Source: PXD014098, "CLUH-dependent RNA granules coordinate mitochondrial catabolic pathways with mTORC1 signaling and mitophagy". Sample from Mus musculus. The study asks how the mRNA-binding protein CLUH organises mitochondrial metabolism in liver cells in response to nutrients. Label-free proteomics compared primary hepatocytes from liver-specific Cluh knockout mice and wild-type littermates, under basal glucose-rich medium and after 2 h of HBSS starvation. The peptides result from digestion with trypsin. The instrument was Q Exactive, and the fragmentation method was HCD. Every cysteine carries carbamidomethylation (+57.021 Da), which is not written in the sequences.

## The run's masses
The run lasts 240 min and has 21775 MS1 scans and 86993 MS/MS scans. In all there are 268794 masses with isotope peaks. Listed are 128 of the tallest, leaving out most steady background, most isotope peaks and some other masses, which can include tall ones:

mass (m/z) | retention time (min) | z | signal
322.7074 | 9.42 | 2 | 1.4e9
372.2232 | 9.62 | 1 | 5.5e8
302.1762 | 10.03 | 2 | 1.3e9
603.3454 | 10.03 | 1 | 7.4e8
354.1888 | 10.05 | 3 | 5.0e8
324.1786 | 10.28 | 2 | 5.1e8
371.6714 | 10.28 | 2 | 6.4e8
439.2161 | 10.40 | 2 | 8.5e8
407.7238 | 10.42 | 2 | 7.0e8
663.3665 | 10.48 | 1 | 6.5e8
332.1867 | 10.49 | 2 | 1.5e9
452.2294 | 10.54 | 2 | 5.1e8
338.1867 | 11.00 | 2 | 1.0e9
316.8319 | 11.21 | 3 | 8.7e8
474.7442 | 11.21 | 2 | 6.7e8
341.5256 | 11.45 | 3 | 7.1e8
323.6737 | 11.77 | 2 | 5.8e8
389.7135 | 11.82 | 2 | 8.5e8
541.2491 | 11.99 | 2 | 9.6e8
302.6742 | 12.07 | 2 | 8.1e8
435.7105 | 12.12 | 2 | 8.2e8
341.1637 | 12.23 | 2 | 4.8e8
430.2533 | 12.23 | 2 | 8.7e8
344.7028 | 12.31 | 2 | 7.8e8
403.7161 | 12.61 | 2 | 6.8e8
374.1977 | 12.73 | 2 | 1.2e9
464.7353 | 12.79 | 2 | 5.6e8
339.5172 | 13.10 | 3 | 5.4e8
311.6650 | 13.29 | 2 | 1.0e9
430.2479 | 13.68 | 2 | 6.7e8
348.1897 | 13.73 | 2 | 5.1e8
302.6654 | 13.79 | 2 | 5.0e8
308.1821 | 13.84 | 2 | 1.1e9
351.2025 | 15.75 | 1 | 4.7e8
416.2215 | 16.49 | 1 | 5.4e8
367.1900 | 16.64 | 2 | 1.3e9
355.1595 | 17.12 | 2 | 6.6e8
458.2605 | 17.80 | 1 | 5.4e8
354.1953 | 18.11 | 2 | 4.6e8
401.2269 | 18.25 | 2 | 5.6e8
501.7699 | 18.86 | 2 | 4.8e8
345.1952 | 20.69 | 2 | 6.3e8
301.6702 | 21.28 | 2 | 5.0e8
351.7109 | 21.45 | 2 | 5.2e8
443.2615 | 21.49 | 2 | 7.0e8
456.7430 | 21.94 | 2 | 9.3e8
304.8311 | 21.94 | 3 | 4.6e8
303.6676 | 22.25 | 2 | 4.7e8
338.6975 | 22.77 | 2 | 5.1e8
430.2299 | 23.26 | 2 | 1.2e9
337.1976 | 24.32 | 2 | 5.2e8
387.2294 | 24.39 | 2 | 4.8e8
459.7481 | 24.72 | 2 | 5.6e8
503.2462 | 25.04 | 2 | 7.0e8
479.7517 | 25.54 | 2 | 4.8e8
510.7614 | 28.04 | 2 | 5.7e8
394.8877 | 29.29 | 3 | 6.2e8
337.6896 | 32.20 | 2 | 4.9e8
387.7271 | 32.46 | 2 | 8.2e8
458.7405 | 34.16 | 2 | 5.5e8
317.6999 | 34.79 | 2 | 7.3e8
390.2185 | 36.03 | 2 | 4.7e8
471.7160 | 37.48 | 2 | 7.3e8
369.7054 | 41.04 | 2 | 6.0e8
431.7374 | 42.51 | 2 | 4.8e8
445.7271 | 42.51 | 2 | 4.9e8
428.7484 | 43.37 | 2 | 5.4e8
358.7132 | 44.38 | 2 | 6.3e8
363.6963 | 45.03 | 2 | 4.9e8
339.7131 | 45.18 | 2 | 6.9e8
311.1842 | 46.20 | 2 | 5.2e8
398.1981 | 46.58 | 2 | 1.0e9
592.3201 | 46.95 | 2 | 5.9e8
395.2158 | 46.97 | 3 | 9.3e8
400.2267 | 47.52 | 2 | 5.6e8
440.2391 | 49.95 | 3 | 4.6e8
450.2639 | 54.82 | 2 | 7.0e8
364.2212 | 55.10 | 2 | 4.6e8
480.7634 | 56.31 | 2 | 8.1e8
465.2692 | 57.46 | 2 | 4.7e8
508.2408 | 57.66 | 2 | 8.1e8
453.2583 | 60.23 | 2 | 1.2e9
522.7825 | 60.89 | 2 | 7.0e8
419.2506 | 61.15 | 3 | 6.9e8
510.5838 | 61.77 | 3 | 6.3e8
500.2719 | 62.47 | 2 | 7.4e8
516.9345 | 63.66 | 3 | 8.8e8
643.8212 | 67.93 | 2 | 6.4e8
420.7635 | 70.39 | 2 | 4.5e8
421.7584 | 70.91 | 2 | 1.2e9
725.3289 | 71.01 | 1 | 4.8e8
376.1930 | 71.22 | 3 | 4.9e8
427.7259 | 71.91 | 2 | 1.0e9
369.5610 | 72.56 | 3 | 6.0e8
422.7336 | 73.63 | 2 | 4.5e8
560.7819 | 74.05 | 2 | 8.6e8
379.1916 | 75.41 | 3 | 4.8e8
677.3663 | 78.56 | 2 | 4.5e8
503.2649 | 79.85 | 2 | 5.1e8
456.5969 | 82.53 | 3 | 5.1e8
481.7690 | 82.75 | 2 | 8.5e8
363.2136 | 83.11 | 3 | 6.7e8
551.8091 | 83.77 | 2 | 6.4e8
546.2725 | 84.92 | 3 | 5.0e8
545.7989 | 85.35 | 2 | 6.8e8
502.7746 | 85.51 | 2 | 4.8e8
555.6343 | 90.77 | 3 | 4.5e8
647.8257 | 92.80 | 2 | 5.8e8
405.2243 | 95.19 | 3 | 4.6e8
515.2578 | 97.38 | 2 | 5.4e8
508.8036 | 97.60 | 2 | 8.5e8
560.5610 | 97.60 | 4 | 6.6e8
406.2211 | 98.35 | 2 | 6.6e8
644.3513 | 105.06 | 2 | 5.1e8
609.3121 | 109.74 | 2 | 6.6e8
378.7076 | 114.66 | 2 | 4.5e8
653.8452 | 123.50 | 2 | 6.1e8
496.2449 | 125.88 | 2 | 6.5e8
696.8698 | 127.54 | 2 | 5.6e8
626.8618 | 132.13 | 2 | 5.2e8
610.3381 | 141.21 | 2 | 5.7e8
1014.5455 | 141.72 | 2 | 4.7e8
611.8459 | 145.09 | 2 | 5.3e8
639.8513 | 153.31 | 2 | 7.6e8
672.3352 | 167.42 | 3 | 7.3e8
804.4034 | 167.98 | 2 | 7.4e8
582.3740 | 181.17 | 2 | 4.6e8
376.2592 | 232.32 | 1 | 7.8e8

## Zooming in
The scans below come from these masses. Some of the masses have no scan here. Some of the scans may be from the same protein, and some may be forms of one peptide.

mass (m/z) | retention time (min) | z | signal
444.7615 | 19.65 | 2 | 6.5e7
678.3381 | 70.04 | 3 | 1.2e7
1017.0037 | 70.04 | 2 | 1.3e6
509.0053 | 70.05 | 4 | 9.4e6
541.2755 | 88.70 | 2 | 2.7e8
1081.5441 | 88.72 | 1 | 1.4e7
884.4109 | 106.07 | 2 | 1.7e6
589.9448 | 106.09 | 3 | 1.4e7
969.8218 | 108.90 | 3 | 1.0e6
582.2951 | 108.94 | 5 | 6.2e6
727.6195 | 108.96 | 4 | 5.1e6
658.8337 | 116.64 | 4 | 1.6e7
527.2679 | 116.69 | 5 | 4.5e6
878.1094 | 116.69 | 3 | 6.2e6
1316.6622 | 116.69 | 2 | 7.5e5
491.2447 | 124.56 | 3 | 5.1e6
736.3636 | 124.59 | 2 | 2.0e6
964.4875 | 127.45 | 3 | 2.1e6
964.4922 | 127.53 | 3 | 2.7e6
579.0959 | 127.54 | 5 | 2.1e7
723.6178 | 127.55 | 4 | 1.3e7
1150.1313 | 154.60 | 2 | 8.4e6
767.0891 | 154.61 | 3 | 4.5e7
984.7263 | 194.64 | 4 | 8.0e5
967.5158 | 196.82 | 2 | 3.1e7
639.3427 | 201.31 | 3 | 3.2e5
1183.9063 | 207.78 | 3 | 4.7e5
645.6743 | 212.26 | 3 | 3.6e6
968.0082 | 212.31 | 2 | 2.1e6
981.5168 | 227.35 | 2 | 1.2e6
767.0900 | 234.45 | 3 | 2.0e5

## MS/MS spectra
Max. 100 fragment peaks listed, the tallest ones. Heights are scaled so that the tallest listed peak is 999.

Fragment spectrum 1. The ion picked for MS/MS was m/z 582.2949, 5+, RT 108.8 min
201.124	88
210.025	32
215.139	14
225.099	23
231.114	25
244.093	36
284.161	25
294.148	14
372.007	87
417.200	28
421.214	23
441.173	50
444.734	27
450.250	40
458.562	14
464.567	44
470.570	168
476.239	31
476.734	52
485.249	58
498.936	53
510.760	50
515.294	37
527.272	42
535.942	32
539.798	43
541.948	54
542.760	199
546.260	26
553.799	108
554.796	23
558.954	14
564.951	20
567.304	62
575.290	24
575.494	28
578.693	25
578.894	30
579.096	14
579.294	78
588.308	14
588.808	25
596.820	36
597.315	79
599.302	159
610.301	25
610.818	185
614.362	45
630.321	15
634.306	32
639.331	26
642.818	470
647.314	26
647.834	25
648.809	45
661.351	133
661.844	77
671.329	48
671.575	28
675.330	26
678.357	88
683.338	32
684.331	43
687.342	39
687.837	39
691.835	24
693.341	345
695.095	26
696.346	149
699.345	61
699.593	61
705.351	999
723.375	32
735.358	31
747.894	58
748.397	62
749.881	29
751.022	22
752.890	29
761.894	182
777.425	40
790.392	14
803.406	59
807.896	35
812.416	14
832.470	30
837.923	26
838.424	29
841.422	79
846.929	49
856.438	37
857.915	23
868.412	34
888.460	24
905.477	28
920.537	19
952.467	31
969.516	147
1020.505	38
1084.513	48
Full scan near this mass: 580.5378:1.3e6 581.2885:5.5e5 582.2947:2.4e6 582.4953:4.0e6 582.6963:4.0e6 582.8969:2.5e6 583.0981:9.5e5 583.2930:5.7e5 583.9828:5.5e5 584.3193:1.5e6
Matched peaks: 705.351 b12 2+, 642.818 y10 2+, 693.341 y11 2+, 542.760 y8 2+, 610.818 y10-CH4SO 2+, 761.894 b13 2+, 470.570 b12 3+, 599.302 y9 2+, 696.346 b12-H2O 2+, 553.799 b9 2+, 201.124 SL internal, 678.357 y5, 841.422 y6, 597.315 b10 2+, 579.294 y4, 567.304 y9-CH4SO 2+, 803.406 b14-H2O 2+, 485.249 y7 2+, 541.948 b14 3+, 476.734 y7-NH3 2+, 510.760 y8-CH4SO 2+, 441.173 HSTD internal, 846.929 b15-H2O 2+, 1084.513 y8, 614.362 y5-CH4SO, 684.331 y11-H2O 2+, 777.425 y6-CH4SO, 450.250 y3, 515.294 y4-CH4SO, 244.093 DQ internal, 634.306 y10-NH3 2+, 476.239 y7-H2O 2+, 952.467 y7-NH3, 832.470 b7, 578.894 precursor-NH3 5+, 752.890 b13-H2O 2+, 749.881 y12 2+, 417.200 STDI internal, 639.331 b11-NH3 2+, 647.834 b11 2+, 578.693 precursor-H2O 5+, 857.915 y14 2+, 225.099 SH internal, 421.214 y6 2+, 294.148 y2, 215.139 IT internal, 588.308 b10-H2O 2+, 812.416 b14 2+, 579.096 precursor-NH3 5+ iso1
Assignment: LLRFQSSHHSTDITSLDQYVERM(ox)K (very strong)
From: Endoplasmin (Hsp90b1, P08113)

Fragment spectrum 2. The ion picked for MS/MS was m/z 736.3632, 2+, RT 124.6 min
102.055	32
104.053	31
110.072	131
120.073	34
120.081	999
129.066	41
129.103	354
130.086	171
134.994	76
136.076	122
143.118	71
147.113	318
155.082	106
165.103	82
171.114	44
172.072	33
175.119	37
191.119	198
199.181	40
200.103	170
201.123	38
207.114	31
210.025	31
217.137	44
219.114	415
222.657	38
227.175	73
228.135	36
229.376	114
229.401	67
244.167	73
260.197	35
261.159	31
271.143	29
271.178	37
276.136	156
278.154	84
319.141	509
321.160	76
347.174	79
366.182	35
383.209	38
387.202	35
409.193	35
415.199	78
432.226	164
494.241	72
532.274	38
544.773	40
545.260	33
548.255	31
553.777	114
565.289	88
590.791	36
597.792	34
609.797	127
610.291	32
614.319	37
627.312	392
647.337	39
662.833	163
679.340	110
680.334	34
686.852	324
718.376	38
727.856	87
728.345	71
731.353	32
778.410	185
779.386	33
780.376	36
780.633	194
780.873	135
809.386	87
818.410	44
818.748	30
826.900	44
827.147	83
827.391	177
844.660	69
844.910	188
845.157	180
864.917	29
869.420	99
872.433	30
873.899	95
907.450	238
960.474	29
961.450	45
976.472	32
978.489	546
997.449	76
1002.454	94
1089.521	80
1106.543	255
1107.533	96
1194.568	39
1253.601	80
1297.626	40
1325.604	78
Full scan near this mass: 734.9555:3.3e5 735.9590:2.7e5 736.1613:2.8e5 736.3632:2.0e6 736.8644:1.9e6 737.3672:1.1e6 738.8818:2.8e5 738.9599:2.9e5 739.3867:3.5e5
Matched peaks: 120.081 imm F, 978.489 y8, 219.114 b2, 627.312 y10 2+, 129.103 y1-H2O, 147.113 y1, 1106.543 y9, 907.450 y7, 191.119 a2, 778.410 y6, 130.086 y1-NH3, 200.103 QA internal, 662.833 y11 2+, 276.136 FQ internal, 553.777 y9 2+, 679.340 y5, 727.856 precursor-NH3 2+, 278.154 y2, 1089.521 y9-NH3, 347.174 AFQ internal, 1325.604 b11, 494.241 b4, 544.773 y9-H2O 2+, 1297.626 a11, 1194.568 b10, 532.274 b9 2+, 366.182 b3, 409.193 y3, 597.792 b10 2+, 545.260 y9-NH3 2+, 102.055 imm E, 548.255 b5-NH3, 104.053 imm M, 960.474 y8-H2O
Assignment: FAFQAEVNRMMK (very strong)
From: Endoplasmin (Hsp90b1, P08113)

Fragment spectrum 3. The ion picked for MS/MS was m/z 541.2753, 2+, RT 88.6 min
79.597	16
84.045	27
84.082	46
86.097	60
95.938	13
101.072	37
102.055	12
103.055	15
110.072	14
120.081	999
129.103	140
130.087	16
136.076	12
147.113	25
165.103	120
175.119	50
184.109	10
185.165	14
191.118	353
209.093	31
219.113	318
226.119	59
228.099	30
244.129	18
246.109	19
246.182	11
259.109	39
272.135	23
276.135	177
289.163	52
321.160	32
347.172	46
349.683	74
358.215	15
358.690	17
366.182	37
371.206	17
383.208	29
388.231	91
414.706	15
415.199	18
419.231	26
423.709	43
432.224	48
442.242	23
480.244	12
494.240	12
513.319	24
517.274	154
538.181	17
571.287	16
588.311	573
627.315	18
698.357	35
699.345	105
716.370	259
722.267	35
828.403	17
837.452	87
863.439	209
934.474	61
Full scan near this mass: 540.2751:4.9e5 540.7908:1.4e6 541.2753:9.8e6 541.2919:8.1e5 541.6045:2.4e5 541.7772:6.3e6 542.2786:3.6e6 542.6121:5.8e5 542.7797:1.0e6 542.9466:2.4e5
Against scan 2, the neutral mass is about 390.18 Da lighter. Shared peaks include that scan's b2, b3 and b4. Shifted by that mass: that scan's y5 to 289.163 (y2 here), y6 to 388.231 (y3 here), y7 to 517.274 (y4 here), y8 to 588.311 (y5 here), y9 to 716.370 (y6 here).
Matched peaks: 120.081 imm F, 588.311 y5, 191.118 a2, 219.113 b2, 716.370 y6, 863.439 y7, 276.135 FQ internal, 517.274 y4, 699.345 y6-NH3, 388.231 y3, 349.683 y6-H2O 2+, 934.474 y8, 289.163 y2, 175.119 y1, 432.224 y7 2+, 347.172 AFQ internal, 423.709 y7-NH3 2+, 366.182 b3, 101.072 imm Q, 698.357 y6-H2O, 84.045 imm E-H2O, 272.135 y2-NH3, 371.206 y3-NH3, 358.690 y6 2+, 571.287 y5-NH3, 494.240 b4, 102.055 imm E
Assignment: FAFQAEVNR (very strong)
From: Endoplasmin (Hsp90b1, P08113)

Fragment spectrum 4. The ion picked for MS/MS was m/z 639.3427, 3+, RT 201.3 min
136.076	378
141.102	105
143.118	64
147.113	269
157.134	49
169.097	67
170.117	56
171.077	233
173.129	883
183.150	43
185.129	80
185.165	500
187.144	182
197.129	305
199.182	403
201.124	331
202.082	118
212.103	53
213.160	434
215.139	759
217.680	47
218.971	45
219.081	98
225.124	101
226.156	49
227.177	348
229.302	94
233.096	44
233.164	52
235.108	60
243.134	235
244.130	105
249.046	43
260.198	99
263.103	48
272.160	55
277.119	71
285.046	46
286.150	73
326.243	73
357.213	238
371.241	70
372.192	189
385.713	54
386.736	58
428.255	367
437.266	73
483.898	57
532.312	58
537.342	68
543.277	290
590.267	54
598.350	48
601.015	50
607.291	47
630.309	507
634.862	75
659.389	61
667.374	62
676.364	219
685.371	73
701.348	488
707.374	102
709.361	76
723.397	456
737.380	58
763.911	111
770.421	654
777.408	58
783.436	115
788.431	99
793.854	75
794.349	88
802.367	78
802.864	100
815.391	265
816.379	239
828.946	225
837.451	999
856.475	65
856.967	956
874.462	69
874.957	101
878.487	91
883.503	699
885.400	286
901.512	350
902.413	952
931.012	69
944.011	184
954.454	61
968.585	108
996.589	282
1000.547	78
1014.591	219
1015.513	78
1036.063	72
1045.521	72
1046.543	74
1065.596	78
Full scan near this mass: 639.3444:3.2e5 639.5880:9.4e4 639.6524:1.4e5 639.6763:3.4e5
Matched peaks: 837.451 y15 2+, 902.413 y9, 173.129 IS-CO internal, 215.139 a2, 883.503 b7-H2O, 770.421 b6-H2O, 630.309 y6, 701.348 y7, 199.182 LI-CO internal, 428.255 y4, 901.512 b7, 227.177 LI internal, 201.124 IS internal, 543.277 y5, 885.400 y9-NH3, 996.589 b8-H2O, 147.113 y1, 815.391 y8, 357.213 y3, 243.134 b2, 828.946 y15-NH3 2+, 1014.591 b8, 372.192 b3-H2O, 202.082 SN internal, 763.911 y14 2+, 244.130 y2, 707.374 y13 2+, 225.124 b2-H2O, 788.431 b6, 185.129 AL internal, 1015.513 y10, 634.862 b11-H2O 2+, 286.150 RE internal, 659.389 b5, 385.713 b6-H2O 2+, 157.134 AL-CO internal
Assignment: EIFLRELISNASDALD(-h2o)K (strong)
From: Endoplasmin (Hsp90b1, P08113) (or a close relative)

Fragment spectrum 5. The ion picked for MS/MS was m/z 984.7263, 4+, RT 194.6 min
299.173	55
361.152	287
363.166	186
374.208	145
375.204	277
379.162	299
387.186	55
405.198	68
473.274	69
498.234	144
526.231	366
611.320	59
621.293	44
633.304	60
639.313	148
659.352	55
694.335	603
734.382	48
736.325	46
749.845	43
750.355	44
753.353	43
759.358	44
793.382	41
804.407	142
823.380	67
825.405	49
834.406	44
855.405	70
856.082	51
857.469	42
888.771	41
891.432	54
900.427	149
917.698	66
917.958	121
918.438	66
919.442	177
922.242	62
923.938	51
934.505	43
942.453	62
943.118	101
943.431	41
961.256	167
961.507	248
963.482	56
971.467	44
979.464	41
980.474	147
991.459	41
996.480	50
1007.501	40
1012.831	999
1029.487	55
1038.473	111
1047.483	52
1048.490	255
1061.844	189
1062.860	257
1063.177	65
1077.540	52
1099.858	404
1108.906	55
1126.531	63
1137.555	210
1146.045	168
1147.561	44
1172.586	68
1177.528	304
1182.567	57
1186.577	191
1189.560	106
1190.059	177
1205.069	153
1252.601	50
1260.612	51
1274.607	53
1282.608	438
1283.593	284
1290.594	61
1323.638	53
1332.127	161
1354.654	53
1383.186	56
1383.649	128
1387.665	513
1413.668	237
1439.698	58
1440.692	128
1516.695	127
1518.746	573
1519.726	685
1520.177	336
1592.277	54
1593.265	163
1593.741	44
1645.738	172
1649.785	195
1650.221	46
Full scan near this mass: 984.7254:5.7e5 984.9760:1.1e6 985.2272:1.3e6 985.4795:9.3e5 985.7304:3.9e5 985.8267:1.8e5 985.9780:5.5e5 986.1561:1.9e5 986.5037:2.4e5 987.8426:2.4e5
Matched peaks: 1012.831 y26 3+, 694.335 y12 2+, 1518.746 y26 2+, 1387.665 y12, 1282.608 y22 2+, 1099.858 y28 3+, 526.231 b4, 1177.528 y10, 379.162 b3, 361.152 b3-H2O, 375.204 FIN internal, 1048.490 y9, 1413.668 y24 2+, 1137.555 y29 3+, 1186.577 y30 3+, 1061.844 y27 3+, 363.166 SQF internal, 1190.059 y21 2+ iso1, 919.442 y8, 1645.738 y14, 1146.045 y20 2+, 1332.127 y23 2+, 900.427 b7, 639.313 b5, 980.474 y25 3+, 374.208 PIY internal, 498.234 a4, 804.407 y7, 1516.695 y13, 1038.473 y18 2+, 1189.560 y21 2+, 855.405 y22 3+, 473.274 PIYV internal, 405.198 y3, 823.380 y14 2+, 1290.594 y11, 611.320 a5, 387.186 y3-H2O, 1029.487 y18-H2O 2+, 1592.277 y27 2+, 1323.638 b22 2+, 736.325 b6-NH3, 750.355 y13-NH3 2+, 621.293 b5-H2O, 749.845 y13-H2O 2+, 753.353 b6, 793.382 y21 3+, 979.464 b8-H2O
Assignment: YSQFINFPIYVWSSKTETVEEPLEEDEAAKEEK (very strong)
From: Endoplasmin (Hsp90b1, P08113)

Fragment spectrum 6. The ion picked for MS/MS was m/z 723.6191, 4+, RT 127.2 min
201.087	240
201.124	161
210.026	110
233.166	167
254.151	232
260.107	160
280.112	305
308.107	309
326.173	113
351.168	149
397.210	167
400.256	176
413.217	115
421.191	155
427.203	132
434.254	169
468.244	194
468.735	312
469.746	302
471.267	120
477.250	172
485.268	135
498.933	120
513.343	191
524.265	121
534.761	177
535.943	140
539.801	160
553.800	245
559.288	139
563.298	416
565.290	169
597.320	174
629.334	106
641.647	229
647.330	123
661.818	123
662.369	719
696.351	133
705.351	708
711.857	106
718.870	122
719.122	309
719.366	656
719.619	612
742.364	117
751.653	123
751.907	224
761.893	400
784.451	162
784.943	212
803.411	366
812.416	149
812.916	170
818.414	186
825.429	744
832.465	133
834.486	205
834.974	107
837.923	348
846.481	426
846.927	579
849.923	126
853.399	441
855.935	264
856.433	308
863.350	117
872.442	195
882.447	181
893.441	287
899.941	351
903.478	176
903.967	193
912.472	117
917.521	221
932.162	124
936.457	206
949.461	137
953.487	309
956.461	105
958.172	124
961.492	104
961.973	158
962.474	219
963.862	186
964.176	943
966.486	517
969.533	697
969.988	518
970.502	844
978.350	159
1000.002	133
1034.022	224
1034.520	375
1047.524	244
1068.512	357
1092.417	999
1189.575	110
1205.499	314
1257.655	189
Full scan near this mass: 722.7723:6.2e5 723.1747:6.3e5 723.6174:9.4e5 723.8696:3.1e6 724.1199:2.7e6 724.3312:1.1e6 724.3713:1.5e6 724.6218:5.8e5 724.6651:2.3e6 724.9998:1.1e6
Relative to scan 1, this peptide measures about 15.99 Da lighter. Shared peaks include that scan's b7, b9 2+, b10 2+, b12 2+, b13 2+ and b14 2+. Moved by the same mass, divided by the ion's charge: that scan's y3 to 434.254, y4 to 563.298, y5 to 662.369, y6 to 825.429, y6 2+ to 413.217.
Matched peaks: 825.429 y6, 662.369 y5, 705.351 b12 2+, 969.533 b8, 719.366 precursor-NH3 4+, 719.619 precursor-NH3 4+ iso1, 846.927 b15-H2O 2+, 969.988 b17 2+, 563.298 y4, 761.893 b13 2+, 1034.520 b18 2+ iso1, 803.411 b14-H2O 2+, 1068.512 y8, 468.735 y7-NH3 2+, 719.122 precursor-H2O 4+, 953.487 y7, 856.433 b15 2+ iso1, 893.441 y15 2+, 855.935 b15 2+, 553.800 b9 2+, 641.647 y16 3+, 1034.022 b18 2+, 962.474 y16 2+ iso1, 936.457 y7-NH3, 468.244 y7-H2O 2+, 903.967 b16-NH3 2+, 534.761 y8 2+, 903.478 b16-H2O 2+, 597.320 b10 2+, 477.250 y7 2+, 812.916 b14 2+ iso1, 434.254 y3, 201.124 SL internal, 961.973 y16 2+, 812.416 b14 2+, 485.268 b8 2+, 696.351 b12-H2O 2+, 832.465 b7, 849.923 y14 2+, 912.472 b16 2+, 413.217 y6 2+
Assignment: LLRFQSSHHSTDITSLDQYVERMK (very strong)
From: Endoplasmin (Hsp90b1, P08113)

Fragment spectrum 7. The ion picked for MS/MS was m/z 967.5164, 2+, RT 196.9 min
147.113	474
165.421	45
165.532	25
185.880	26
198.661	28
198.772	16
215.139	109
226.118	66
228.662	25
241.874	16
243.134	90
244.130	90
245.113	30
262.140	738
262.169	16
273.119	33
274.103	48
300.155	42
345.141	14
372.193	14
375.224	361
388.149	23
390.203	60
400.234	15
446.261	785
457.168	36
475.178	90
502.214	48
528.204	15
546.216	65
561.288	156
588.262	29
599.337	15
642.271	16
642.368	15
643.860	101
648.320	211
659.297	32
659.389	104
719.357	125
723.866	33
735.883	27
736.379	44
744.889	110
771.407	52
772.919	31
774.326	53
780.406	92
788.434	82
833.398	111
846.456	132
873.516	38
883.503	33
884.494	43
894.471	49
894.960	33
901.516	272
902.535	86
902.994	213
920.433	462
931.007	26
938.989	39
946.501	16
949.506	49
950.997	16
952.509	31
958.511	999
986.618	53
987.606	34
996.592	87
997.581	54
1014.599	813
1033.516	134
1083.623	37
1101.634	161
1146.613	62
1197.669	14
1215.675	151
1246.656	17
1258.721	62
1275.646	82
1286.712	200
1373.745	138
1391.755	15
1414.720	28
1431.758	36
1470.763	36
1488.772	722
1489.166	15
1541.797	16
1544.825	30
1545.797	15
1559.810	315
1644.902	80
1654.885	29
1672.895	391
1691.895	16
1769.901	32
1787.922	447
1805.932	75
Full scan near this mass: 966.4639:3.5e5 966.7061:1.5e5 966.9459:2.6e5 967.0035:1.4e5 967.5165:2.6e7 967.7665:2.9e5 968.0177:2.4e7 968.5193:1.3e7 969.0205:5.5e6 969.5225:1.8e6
Against scan 4, this peptide measures about 18.01 Da heavier. The peaks in common include that scan's b2, b5, b6, b7, b8 and y1. Moved by the same mass: scan 4's y2 to 262.140, y3 to 375.224, y4 to 446.261, y5 to 561.288, y6 to 648.320.
Matched peaks: 958.511 precursor-H2O 2+, 1014.599 b8, 446.261 y4, 262.140 y2, 1488.772 b13, 147.113 y1, 920.433 y9, 1787.922 b16, 1672.895 b15, 375.224 y3, 1559.810 b14, 901.516 b7, 902.994 y16 2+, 648.320 y6, 1286.712 b11, 1101.634 b9, 561.288 y5, 1215.675 b10, 1373.745 b12, 1033.516 y10, 846.456 y15 2+, 719.357 y7, 833.398 y8, 744.889 b13 2+, 215.139 a2, 659.389 b5, 643.860 b11 2+, 780.406 b14 2+, 244.130 y2-H2O, 243.134 b2, 996.592 b8-H2O, 1275.646 y12, 788.434 b6, 1644.902 a15, 1258.721 a11, 390.203 b3, 997.581 b8-NH3, 771.407 b6-NH3, 894.471 b16 2+, 274.103 ASD internal, 736.379 b13-NH3 2+, 884.494 b7-NH3, 300.155 DAL internal, 873.516 a7, 1083.623 b9-H2O, 1431.758 y13, 1470.763 b13-H2O, 883.503 b7-H2O, 273.119 SNA internal, 1769.901 b16-H2O, 772.919 y14 2+, 245.113 y2-NH3, 1544.825 y14, 1654.885 b15-H2O, 1414.720 y13-NH3, 735.883 b13-H2O 2+, 388.149 NASD internal, 1691.895 y15, 1541.797 b14-H2O, 642.368 b5-NH3, 599.337 b10-H2O 2+, 345.141 ASDA internal, 372.193 b3-H2O, 1197.669 b10-H2O
Assignment: EIFLRELISNASDALDK (very strong)
From: Endoplasmin (Hsp90b1, P08113) (or a close relative)

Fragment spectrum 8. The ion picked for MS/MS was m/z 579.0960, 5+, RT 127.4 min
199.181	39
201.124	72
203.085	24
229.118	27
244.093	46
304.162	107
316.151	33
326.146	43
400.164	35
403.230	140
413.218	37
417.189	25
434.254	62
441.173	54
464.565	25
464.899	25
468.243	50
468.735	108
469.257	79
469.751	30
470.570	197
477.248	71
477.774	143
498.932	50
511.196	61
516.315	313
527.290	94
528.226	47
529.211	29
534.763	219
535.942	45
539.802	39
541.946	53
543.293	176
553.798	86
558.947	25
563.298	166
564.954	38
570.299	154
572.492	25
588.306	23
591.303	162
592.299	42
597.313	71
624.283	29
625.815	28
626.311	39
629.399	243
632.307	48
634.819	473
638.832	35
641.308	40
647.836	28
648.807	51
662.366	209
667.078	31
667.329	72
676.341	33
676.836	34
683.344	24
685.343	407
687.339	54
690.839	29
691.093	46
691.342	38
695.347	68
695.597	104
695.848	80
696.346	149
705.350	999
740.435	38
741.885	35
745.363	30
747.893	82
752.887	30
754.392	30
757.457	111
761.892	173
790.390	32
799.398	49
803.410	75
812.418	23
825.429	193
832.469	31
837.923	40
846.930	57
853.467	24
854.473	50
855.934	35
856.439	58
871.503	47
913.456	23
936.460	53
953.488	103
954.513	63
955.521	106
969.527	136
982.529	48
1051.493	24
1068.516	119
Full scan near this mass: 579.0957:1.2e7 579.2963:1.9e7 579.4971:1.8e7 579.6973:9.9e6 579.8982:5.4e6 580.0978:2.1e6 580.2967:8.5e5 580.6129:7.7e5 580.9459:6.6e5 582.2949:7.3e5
Same neutral mass as scan 6, at another charge and at about the same time. Recurring here: that scan's y4, y5, y6, y6 2+, y7, y7 2+, y8 and y8 2+.
Matched peaks: 705.350 b12 2+, 634.819 y10 2+, 685.343 y11 2+, 534.763 y8 2+, 662.366 y5, 470.570 b12 3+, 825.429 y6, 761.892 b13 2+, 563.298 y4, 591.303 y9 2+, 696.346 b12-H2O 2+, 969.527 b8, 1068.516 y8, 468.735 y7-NH3 2+, 953.488 y7, 553.798 b9 2+, 803.410 b14-H2O 2+, 201.124 SL internal, 597.313 b10 2+, 477.248 y7 2+, 434.254 y3, 856.439 b15 2+ iso1, 846.930 b15-H2O 2+, 687.339 y17 3+, 441.173 HSTD internal, 936.460 y7-NH3, 541.946 b14 3+, 468.243 y7-H2O 2+, 799.398 y13 2+, 244.093 DQ internal, 326.146 HST internal, 626.311 y10-NH3 2+, 199.181 a2, 413.218 y6 2+, 855.934 b15 2+, 638.832 b11-H2O 2+, 741.885 y12 2+, 676.836 y11-NH3 2+, 676.341 y11-H2O 2+, 316.151 SLD internal, 790.390 y13-H2O 2+, 832.469 b7, 745.363 y19 3+, 752.887 b13-H2O 2+, 647.836 b11 2+, 625.815 y10-H2O 2+, 229.118 DI internal, 417.189 ERM internal, 1051.493 y8-NH3, 588.306 b10-H2O 2+, 812.418 b14 2+
Assignment: LLRFQSSHHSTDITSLDQYVERMK (very strong)
From: Endoplasmin (Hsp90b1, P08113)

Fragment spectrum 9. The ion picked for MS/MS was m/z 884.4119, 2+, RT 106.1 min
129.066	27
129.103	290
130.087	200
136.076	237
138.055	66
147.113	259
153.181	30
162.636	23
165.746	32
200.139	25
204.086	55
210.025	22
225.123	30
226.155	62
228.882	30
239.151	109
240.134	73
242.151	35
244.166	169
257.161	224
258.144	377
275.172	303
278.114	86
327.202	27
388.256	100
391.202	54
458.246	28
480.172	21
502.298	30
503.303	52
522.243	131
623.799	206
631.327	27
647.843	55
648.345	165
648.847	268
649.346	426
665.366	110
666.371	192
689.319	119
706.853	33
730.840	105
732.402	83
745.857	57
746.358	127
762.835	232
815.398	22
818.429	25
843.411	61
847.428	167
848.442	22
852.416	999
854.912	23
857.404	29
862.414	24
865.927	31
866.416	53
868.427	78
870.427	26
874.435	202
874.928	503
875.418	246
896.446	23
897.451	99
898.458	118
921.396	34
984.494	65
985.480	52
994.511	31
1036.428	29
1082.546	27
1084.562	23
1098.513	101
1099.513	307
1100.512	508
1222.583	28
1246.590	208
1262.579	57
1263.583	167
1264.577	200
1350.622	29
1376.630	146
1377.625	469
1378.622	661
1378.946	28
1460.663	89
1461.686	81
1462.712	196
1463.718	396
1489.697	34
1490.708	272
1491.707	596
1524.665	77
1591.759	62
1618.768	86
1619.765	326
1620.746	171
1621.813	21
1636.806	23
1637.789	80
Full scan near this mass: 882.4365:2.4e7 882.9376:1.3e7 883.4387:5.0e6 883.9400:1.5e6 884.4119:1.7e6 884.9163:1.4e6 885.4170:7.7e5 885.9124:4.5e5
Matched peaks: 852.416 precursor-CH4SO 2+, 1378.622 b11 iso1, 1377.625 b11, 129.103 y1-H2O, 147.113 y1, 875.418 precursor-H2O 2+, 762.835 b12 2+, 1246.590 b10, 623.799 b10 2+, 130.087 y1-NH3, 244.166 y2, 847.428 b7, 522.243 y4, 689.319 b11 2+, 239.151 b2-NH3, 1460.663 b12-CH4SO, 732.402 b6, 1524.665 b12, 226.155 y2-H2O, 391.202 y3, 921.396 y7, 994.511 b8, 857.404 y7-CH4SO, 1036.428 y8, 458.246 y4-CH4SO, 327.202 y3-CH4SO
Assignment: RVFITDDFHDMM(ox)PK (very strong)
From: Endoplasmin (Hsp90b1, P08113)

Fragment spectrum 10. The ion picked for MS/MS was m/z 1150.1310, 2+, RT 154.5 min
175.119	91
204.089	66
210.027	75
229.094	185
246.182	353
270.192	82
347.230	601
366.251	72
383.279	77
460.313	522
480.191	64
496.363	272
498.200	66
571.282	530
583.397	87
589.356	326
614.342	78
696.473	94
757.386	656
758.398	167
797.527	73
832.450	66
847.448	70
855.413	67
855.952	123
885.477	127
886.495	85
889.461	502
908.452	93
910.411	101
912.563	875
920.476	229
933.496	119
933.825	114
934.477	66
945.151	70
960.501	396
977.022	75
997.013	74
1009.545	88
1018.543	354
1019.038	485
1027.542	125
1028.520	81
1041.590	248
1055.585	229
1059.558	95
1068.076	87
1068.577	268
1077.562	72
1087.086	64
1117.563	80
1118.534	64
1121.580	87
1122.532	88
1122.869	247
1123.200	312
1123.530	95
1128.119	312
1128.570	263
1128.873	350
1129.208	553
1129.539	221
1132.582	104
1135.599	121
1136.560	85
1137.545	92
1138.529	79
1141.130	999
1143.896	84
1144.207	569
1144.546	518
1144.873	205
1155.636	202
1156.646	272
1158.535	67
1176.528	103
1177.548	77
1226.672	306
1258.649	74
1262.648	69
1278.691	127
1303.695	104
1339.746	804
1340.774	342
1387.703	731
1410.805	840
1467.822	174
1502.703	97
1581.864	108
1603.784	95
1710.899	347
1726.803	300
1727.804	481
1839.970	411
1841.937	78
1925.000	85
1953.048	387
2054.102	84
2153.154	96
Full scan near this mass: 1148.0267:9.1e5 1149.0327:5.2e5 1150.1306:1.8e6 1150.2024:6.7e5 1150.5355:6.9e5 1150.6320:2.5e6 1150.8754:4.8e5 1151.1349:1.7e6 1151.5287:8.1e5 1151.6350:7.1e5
Matched peaks: 1141.130 precursor-H2O 2+, 912.563 b8, 1410.805 b13, 1339.746 b12, 1387.703 y13, 347.230 y3, 460.313 y4, 889.461 y8, 1019.038 b19-NH3 2+, 1839.970 b17, 960.501 y9, 1953.048 b18, 1018.543 b19-H2O 2+, 246.182 y2, 1710.899 b16, 589.356 y5, 1226.672 b11, 496.363 b4, 1156.646 b10 iso1, 1068.577 b20-NH3 2+, 1041.590 b9, 1055.585 y10-H2O, 920.476 b17 2+, 1155.636 b10, 1467.822 b14, 1027.542 b19 2+, 855.952 b16 2+, 1581.864 b15, 2153.154 b20, 1603.784 y15, 696.473 b6, 1068.076 b20-H2O 2+, 583.397 b5, 2054.102 b19, 270.192 b2, 383.279 b3, 977.022 b18 2+, 1258.649 y12, 797.527 b7, 366.251 b3-NH3, 847.448 b16-NH3 2+, 832.450 y7
Assignment: IRLISLTDENALAGNEELTVK (very strong)
From: Endoplasmin (Hsp90b1, P08113)

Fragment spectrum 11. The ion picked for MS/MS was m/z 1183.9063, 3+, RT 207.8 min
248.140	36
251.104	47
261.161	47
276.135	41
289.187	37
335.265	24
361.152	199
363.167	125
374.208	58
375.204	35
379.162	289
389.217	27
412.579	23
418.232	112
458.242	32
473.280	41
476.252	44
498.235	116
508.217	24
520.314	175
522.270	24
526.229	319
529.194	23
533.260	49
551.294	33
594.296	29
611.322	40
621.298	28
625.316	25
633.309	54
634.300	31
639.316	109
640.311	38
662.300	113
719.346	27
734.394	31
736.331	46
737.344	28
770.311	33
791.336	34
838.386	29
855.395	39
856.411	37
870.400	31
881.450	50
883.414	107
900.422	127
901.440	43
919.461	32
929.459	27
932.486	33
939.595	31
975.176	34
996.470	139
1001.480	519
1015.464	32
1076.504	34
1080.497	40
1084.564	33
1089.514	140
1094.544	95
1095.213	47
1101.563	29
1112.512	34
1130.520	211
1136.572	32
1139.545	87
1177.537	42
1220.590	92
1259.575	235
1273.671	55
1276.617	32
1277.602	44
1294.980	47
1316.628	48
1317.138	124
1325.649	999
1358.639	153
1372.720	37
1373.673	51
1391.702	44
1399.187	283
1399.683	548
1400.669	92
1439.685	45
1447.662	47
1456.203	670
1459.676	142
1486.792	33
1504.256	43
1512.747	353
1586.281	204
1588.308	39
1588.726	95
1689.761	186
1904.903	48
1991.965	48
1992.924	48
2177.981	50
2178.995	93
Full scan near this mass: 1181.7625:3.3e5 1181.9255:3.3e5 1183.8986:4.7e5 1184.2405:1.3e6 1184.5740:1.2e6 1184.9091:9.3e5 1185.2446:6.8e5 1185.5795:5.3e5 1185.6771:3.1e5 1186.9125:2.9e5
Compared with scan 5, the neutral mass is about 386.18 Da lighter. The peaks in common include scan 5's b3, b4, b5 and b7. Moved by the same mass: that scan's y7 to 418.232 (y4 here), y8 to 533.260 (y5 here), y9 to 662.300 (y6 here), y10 to 791.336 (y7 here), y12 to 1001.480 (y9 here).
Matched peaks: 1325.649 y23 2+, 1456.203 y25 2+, 1399.683 y24 2+ iso1, 1001.480 y9, 1512.747 y26 2+, 526.229 b4, 379.162 b3, 1399.187 y24 2+, 1259.575 y11, 1130.520 y10, 1586.281 y27 2+, 361.152 b3-H2O, 1689.761 y15, 1358.639 y12, 1459.676 y13, 1089.514 y19 2+, 996.470 y18 2+, 900.422 b7, 363.167 SQF internal, 1317.138 y23-NH3 2+, 498.235 a4, 662.300 y6, 418.232 y4, 639.316 b5, 883.414 b7-NH3, 1588.726 y14, 1220.590 y21 2+, 374.208 PIY internal, 533.260 y5, 1991.965 y18, 1904.903 y17, 1316.628 y23-H2O 2+, 251.104 b2, 261.161 FI internal, 736.331 b6-NH3, 476.252 SQFI internal, 473.280 PIYV internal, 276.135 QF internal, 1080.497 y19-H2O 2+, 611.322 a5, 289.187 y3, 1372.720 b11, 248.140 QF-CO internal, 375.204 FIN internal, 791.336 y7, 1112.512 y10-H2O, 621.298 b5-H2O, 389.217 QFI internal, 522.270 FINF internal, 508.217 b4-H2O
Assignment: YSQFINFPIYVWSSKTETVEEPLEEDEAAK (very strong)
From: Endoplasmin (Hsp90b1, P08113)

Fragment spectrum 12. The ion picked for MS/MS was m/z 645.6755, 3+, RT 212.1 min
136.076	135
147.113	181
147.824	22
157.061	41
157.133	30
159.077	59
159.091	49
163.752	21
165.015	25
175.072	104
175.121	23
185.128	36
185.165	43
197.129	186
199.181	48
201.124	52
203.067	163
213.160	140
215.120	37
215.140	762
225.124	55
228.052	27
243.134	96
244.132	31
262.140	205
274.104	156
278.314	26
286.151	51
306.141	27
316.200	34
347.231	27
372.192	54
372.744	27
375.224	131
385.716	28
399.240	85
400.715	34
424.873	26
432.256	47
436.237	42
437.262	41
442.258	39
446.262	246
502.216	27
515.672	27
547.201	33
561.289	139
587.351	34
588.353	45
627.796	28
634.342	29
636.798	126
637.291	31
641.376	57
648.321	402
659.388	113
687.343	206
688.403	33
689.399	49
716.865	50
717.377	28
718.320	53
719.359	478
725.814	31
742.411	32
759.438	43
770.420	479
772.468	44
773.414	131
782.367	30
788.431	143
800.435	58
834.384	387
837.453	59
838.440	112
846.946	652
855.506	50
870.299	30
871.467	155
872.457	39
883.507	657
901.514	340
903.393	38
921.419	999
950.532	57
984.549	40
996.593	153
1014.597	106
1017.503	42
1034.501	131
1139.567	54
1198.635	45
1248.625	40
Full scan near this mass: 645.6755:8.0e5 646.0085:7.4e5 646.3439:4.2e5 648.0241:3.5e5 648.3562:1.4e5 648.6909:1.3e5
Relative to scan 7, this peptide measures about 0.99 Da heavier. Shared peaks include that scan's b8, y1, y2, y3, y4, y5, y6 and y7. Moved by the same mass, divided by the ion's charge: scan 7's y8 to 834.384, y9 to 921.419, y10 to 1034.501, y14 2+ to 773.414, y15 2+ to 846.946.
Matched peaks: 921.419 y9, 215.140 a2, 883.507 b7-H2O, 846.946 y15 2+, 770.420 b6-H2O, 719.359 y7, 648.321 y6, 834.384 y8, 901.514 b7, 446.262 y4, 262.140 y2, 147.113 y1, 203.067 SN(deam) internal, 274.104 SN(deam)A internal, 996.593 b8-H2O, 788.431 b6, 561.289 y5, 375.224 y3, 773.414 y14 2+, 1034.501 y10, 659.388 b5, 838.440 y15-NH3 2+, 1014.597 b8, 175.072 SN(deam)-CO internal, 243.134 b2, 159.077 AS internal, 641.376 b5-H2O, 225.124 b2-H2O, 372.192 b3-H2O, 201.124 IS internal, 286.151 RE internal, 716.865 y13 2+, 442.258 b7-H2O 2+, 215.120 y4-NH3 2+, 185.128 AL internal, 244.132 y2-H2O, 157.133 AL-CO internal, 385.716 b6-H2O 2+
Assignment: EIFLRELISN(deam)ASDALDK (very strong)
From: Endoplasmin (Hsp90b1, P08113) (or a close relative)

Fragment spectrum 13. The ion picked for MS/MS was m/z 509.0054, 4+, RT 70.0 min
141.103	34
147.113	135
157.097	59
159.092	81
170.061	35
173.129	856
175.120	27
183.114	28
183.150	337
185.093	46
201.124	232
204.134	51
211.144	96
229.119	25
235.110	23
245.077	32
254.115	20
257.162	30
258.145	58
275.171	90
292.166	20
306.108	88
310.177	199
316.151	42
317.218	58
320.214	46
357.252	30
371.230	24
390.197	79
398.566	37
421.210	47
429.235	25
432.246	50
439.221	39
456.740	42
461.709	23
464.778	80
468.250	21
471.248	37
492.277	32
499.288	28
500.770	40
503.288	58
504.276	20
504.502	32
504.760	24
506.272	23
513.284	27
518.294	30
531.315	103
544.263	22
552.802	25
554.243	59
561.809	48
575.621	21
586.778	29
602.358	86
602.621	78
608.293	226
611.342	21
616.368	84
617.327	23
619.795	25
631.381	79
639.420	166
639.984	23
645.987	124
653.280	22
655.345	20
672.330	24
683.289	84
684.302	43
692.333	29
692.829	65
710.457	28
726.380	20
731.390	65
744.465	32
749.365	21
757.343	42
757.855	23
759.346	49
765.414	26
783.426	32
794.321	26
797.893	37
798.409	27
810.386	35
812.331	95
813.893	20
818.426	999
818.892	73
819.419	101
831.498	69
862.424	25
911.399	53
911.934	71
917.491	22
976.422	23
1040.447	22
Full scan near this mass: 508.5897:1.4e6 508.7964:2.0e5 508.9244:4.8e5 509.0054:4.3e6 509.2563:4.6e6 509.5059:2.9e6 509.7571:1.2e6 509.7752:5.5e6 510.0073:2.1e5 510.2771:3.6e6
Matched peaks: 183.150 a2, 608.293 y14 3+, 310.177 y2, 147.113 y1, 645.987 y15 3+, 211.144 b2, 812.331 y6, 683.289 y5, 159.092 imm W, 818.892 y13 2+, 911.934 y14 2+, 554.243 y4, 911.399 y7, 561.809 b9 2+, 421.210 y3-H2O, 439.221 y3, 797.893 b13 2+, 471.248 WQR internal, 810.386 y13-NH3 2+, 504.502 precursor-H2O 4+, 794.321 y6-H2O, 862.424 b14 2+, 552.802 b9-H2O 2+, 1040.447 y8, 611.342 b10 2+, 292.166 y2-H2O
Assignment: PIWQRPSKEVEEDEYK (very strong)
From: Endoplasmin (Hsp90b1, P08113)

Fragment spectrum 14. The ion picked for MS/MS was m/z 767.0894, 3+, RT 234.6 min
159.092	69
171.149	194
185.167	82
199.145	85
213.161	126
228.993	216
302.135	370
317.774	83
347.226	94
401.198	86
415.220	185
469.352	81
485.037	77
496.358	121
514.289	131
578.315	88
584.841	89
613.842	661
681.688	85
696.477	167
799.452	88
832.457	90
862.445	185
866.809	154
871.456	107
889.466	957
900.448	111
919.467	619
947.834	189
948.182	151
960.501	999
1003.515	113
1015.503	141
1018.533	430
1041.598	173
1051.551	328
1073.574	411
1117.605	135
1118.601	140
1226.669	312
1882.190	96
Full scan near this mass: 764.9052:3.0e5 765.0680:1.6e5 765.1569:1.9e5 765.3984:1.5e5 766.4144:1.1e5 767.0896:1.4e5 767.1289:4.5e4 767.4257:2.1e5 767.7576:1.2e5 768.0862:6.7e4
Same neutral mass as scan 10, at another charge, but 80 min later. Recurring here: that scan's b4, b6, b9, b11, y3, y7, y8 and y9.
Matched peaks: 960.501 y9, 889.466 y8, 613.842 b11 2+, 1018.533 b19-H2O 2+, 1073.574 y10, 1226.669 b11, 1041.598 b9, 696.477 b6, 496.358 b4, 871.456 y8-H2O, 347.226 y3, 832.457 y7, 578.315 b10 2+
Assignment: IRLISLTDENALAGNEELTVK (strong)
From: Endoplasmin (Hsp90b1, P08113)

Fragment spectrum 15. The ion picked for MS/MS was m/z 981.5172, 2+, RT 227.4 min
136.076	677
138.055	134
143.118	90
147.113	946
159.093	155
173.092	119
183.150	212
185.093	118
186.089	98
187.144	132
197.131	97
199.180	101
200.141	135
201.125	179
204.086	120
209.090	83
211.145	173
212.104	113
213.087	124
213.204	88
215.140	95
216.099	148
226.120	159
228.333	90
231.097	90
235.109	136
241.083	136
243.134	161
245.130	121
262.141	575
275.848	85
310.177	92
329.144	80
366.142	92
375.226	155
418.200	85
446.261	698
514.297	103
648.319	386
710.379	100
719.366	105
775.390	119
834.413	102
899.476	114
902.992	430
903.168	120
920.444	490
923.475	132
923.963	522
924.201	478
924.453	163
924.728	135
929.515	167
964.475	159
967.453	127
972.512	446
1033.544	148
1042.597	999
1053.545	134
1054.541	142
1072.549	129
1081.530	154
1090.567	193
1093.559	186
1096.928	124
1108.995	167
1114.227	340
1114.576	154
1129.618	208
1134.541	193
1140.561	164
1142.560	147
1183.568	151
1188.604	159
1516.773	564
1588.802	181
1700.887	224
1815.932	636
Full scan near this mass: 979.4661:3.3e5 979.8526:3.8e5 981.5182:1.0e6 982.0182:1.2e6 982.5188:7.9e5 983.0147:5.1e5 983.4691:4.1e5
Matched peaks: 1042.597 b8, 147.113 y1, 446.261 y4, 1815.932 b16, 262.141 y2, 1516.773 b13, 920.444 y9, 972.512 precursor-H2O 2+, 902.992 y16 2+, 648.319 y6, 1700.887 b15, 1129.618 b9, 201.125 IS internal, 929.515 b7, 243.134 a2, 375.226 y3, 719.366 y7, 186.089 NA internal, 418.200 b3
Assignment: (fo)-EIFLRELISNASDALDK (very weak)
From: Endoplasmin (Hsp90b1, P08113) (or a close relative), if the peptide is right

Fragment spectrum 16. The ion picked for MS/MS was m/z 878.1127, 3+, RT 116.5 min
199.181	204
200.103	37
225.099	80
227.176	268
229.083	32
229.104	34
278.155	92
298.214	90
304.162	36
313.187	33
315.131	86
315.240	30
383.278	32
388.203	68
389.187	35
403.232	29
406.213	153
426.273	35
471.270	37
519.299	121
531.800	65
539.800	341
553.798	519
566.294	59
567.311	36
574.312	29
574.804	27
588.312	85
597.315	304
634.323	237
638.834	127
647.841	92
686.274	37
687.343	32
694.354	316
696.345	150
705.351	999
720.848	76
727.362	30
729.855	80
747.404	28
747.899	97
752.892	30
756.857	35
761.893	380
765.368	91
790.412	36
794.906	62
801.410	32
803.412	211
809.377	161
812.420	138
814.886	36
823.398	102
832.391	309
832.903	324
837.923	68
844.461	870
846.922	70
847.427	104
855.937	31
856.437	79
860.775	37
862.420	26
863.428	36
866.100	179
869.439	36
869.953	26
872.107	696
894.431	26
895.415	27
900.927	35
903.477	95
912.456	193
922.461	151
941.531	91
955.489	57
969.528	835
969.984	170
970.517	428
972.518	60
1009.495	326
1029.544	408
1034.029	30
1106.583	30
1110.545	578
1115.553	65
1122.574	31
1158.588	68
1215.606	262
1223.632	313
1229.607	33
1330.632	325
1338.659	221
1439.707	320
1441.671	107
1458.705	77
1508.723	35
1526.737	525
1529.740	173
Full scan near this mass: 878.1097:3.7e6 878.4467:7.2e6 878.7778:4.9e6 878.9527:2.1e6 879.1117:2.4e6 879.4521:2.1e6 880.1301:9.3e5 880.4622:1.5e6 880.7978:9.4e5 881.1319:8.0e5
Relative to scan 8, the neutral mass is about 259.13 Da lighter. Recurring here: that scan's b8, b9 2+, b10 2+, b11 2+, b12 2+, b13 2+, b14 2+ and b15 2+. Shifted by that mass: scan 8's y4 to 304.162 (y2 here), y5 to 403.232 (y3 here), y6 to 566.294 (y4 here), y7 to 694.354 (y5 here), y8 to 809.377 (y6 here).
Matched peaks: 705.351 b12 2+, 969.528 b8, 872.107 precursor-H2O 3+, 1110.545 y9, 1526.737 y13, 553.798 b9 2+, 761.893 b13 2+, 1009.495 y8, 1439.707 y12, 694.354 y5, 1223.632 y10, 832.391 y14 2+, 597.315 b10 2+, 227.176 b2, 1338.659 y11, 803.412 b14-H2O 2+, 199.181 a2, 969.984 b17 2+, 809.377 y6, 922.461 y7, 696.345 b12-H2O 2+, 812.420 b14 2+, 638.834 b11-H2O 2+, 847.427 b15-NH3 2+, 823.398 y14-H2O 2+, 903.477 b16-H2O 2+, 647.841 b11 2+, 941.531 a8, 588.312 b10-H2O 2+, 225.099 SH internal, 846.922 b15-H2O 2+, 1115.553 b19 2+, 566.294 y4, 304.162 y2, 900.927 y15 2+, 1508.723 y13-H2O, 1229.607 b21 2+, 383.278 b3, 855.937 b15 2+, 1106.583 b9, 1034.029 b18 2+, 752.892 b13-H2O 2+, 403.232 y3
Assignment: LLRFQSSHHSTDITSLDQYVER (very strong)
From: Endoplasmin (Hsp90b1, P08113)

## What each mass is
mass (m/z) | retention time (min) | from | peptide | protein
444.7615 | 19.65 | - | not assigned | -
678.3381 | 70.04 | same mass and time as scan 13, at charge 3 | PIWQRPSKEVEEDEYK | Hsp90b1
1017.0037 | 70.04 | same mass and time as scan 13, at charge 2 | PIWQRPSKEVEEDEYK | Hsp90b1
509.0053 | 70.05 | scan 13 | PIWQRPSKEVEEDEYK | Hsp90b1
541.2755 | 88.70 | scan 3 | FAFQAEVNR | Hsp90b1
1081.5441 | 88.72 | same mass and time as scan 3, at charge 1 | FAFQAEVNR | Hsp90b1
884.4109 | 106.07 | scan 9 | RVFITDDFHDMM(ox)PK | Hsp90b1
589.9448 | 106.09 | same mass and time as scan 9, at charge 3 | RVFITDDFHDMM(ox)PK | Hsp90b1
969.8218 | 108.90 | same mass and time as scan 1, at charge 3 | LLRFQSSHHSTDITSLDQYVERM(ox)K | Hsp90b1
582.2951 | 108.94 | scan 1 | LLRFQSSHHSTDITSLDQYVERM(ox)K | Hsp90b1
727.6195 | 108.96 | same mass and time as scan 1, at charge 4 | LLRFQSSHHSTDITSLDQYVERM(ox)K | Hsp90b1
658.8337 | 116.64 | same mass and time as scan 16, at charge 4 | LLRFQSSHHSTDITSLDQYVER | Hsp90b1
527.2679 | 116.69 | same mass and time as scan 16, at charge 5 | LLRFQSSHHSTDITSLDQYVER | Hsp90b1
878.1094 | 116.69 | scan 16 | LLRFQSSHHSTDITSLDQYVER | Hsp90b1
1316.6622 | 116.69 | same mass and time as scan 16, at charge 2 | LLRFQSSHHSTDITSLDQYVER | Hsp90b1
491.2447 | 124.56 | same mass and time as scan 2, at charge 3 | FAFQAEVNRMMK | Hsp90b1
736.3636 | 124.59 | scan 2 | FAFQAEVNRMMK | Hsp90b1
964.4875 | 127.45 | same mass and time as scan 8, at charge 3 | LLRFQSSHHSTDITSLDQYVERMK | Hsp90b1
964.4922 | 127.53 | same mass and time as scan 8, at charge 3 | LLRFQSSHHSTDITSLDQYVERMK | Hsp90b1
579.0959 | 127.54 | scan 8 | LLRFQSSHHSTDITSLDQYVERMK | Hsp90b1
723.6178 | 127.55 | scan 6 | LLRFQSSHHSTDITSLDQYVERMK | Hsp90b1
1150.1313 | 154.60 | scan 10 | IRLISLTDENALAGNEELTVK | Hsp90b1
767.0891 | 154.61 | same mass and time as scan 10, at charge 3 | IRLISLTDENALAGNEELTVK | Hsp90b1
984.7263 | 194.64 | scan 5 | YSQFINFPIYVWSSKTETVEEPLEEDEAAKEEK | Hsp90b1
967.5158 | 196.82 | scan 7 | EIFLRELISNASDALDK | Hsp90b1 (or a close relative)
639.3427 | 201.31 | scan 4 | EIFLRELISNASDALD(-h2o)K | Hsp90b1 (or a close relative)
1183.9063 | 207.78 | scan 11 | YSQFINFPIYVWSSKTETVEEPLEEDEAAK | Hsp90b1
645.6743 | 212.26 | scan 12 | EIFLRELISN(deam)ASDALDK | Hsp90b1 (or a close relative)
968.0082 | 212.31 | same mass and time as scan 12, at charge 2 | EIFLRELISN(deam)ASDALDK | Hsp90b1 (or a close relative)
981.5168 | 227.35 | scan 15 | (fo)-EIFLRELISNASDALDK (only a guess) | Hsp90b1 (or a close relative), if the peptide is right
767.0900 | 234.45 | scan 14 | IRLISLTDENALAGNEELTVK | Hsp90b1

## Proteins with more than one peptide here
- Scans 1, 2, 3, 4, 5, 6, 7, 8, 9, 10, 11, 12, 13, 14 and 16: 10 peptides of Endoplasmin (Hsp90b1, P08113). These scans cover residues 76-87, 98-135, 271-303, 341-356, 415-428 and 509-532 of its 802 residues. 1 of the peptides could also come from a close relative. Scan 15 may belong here too.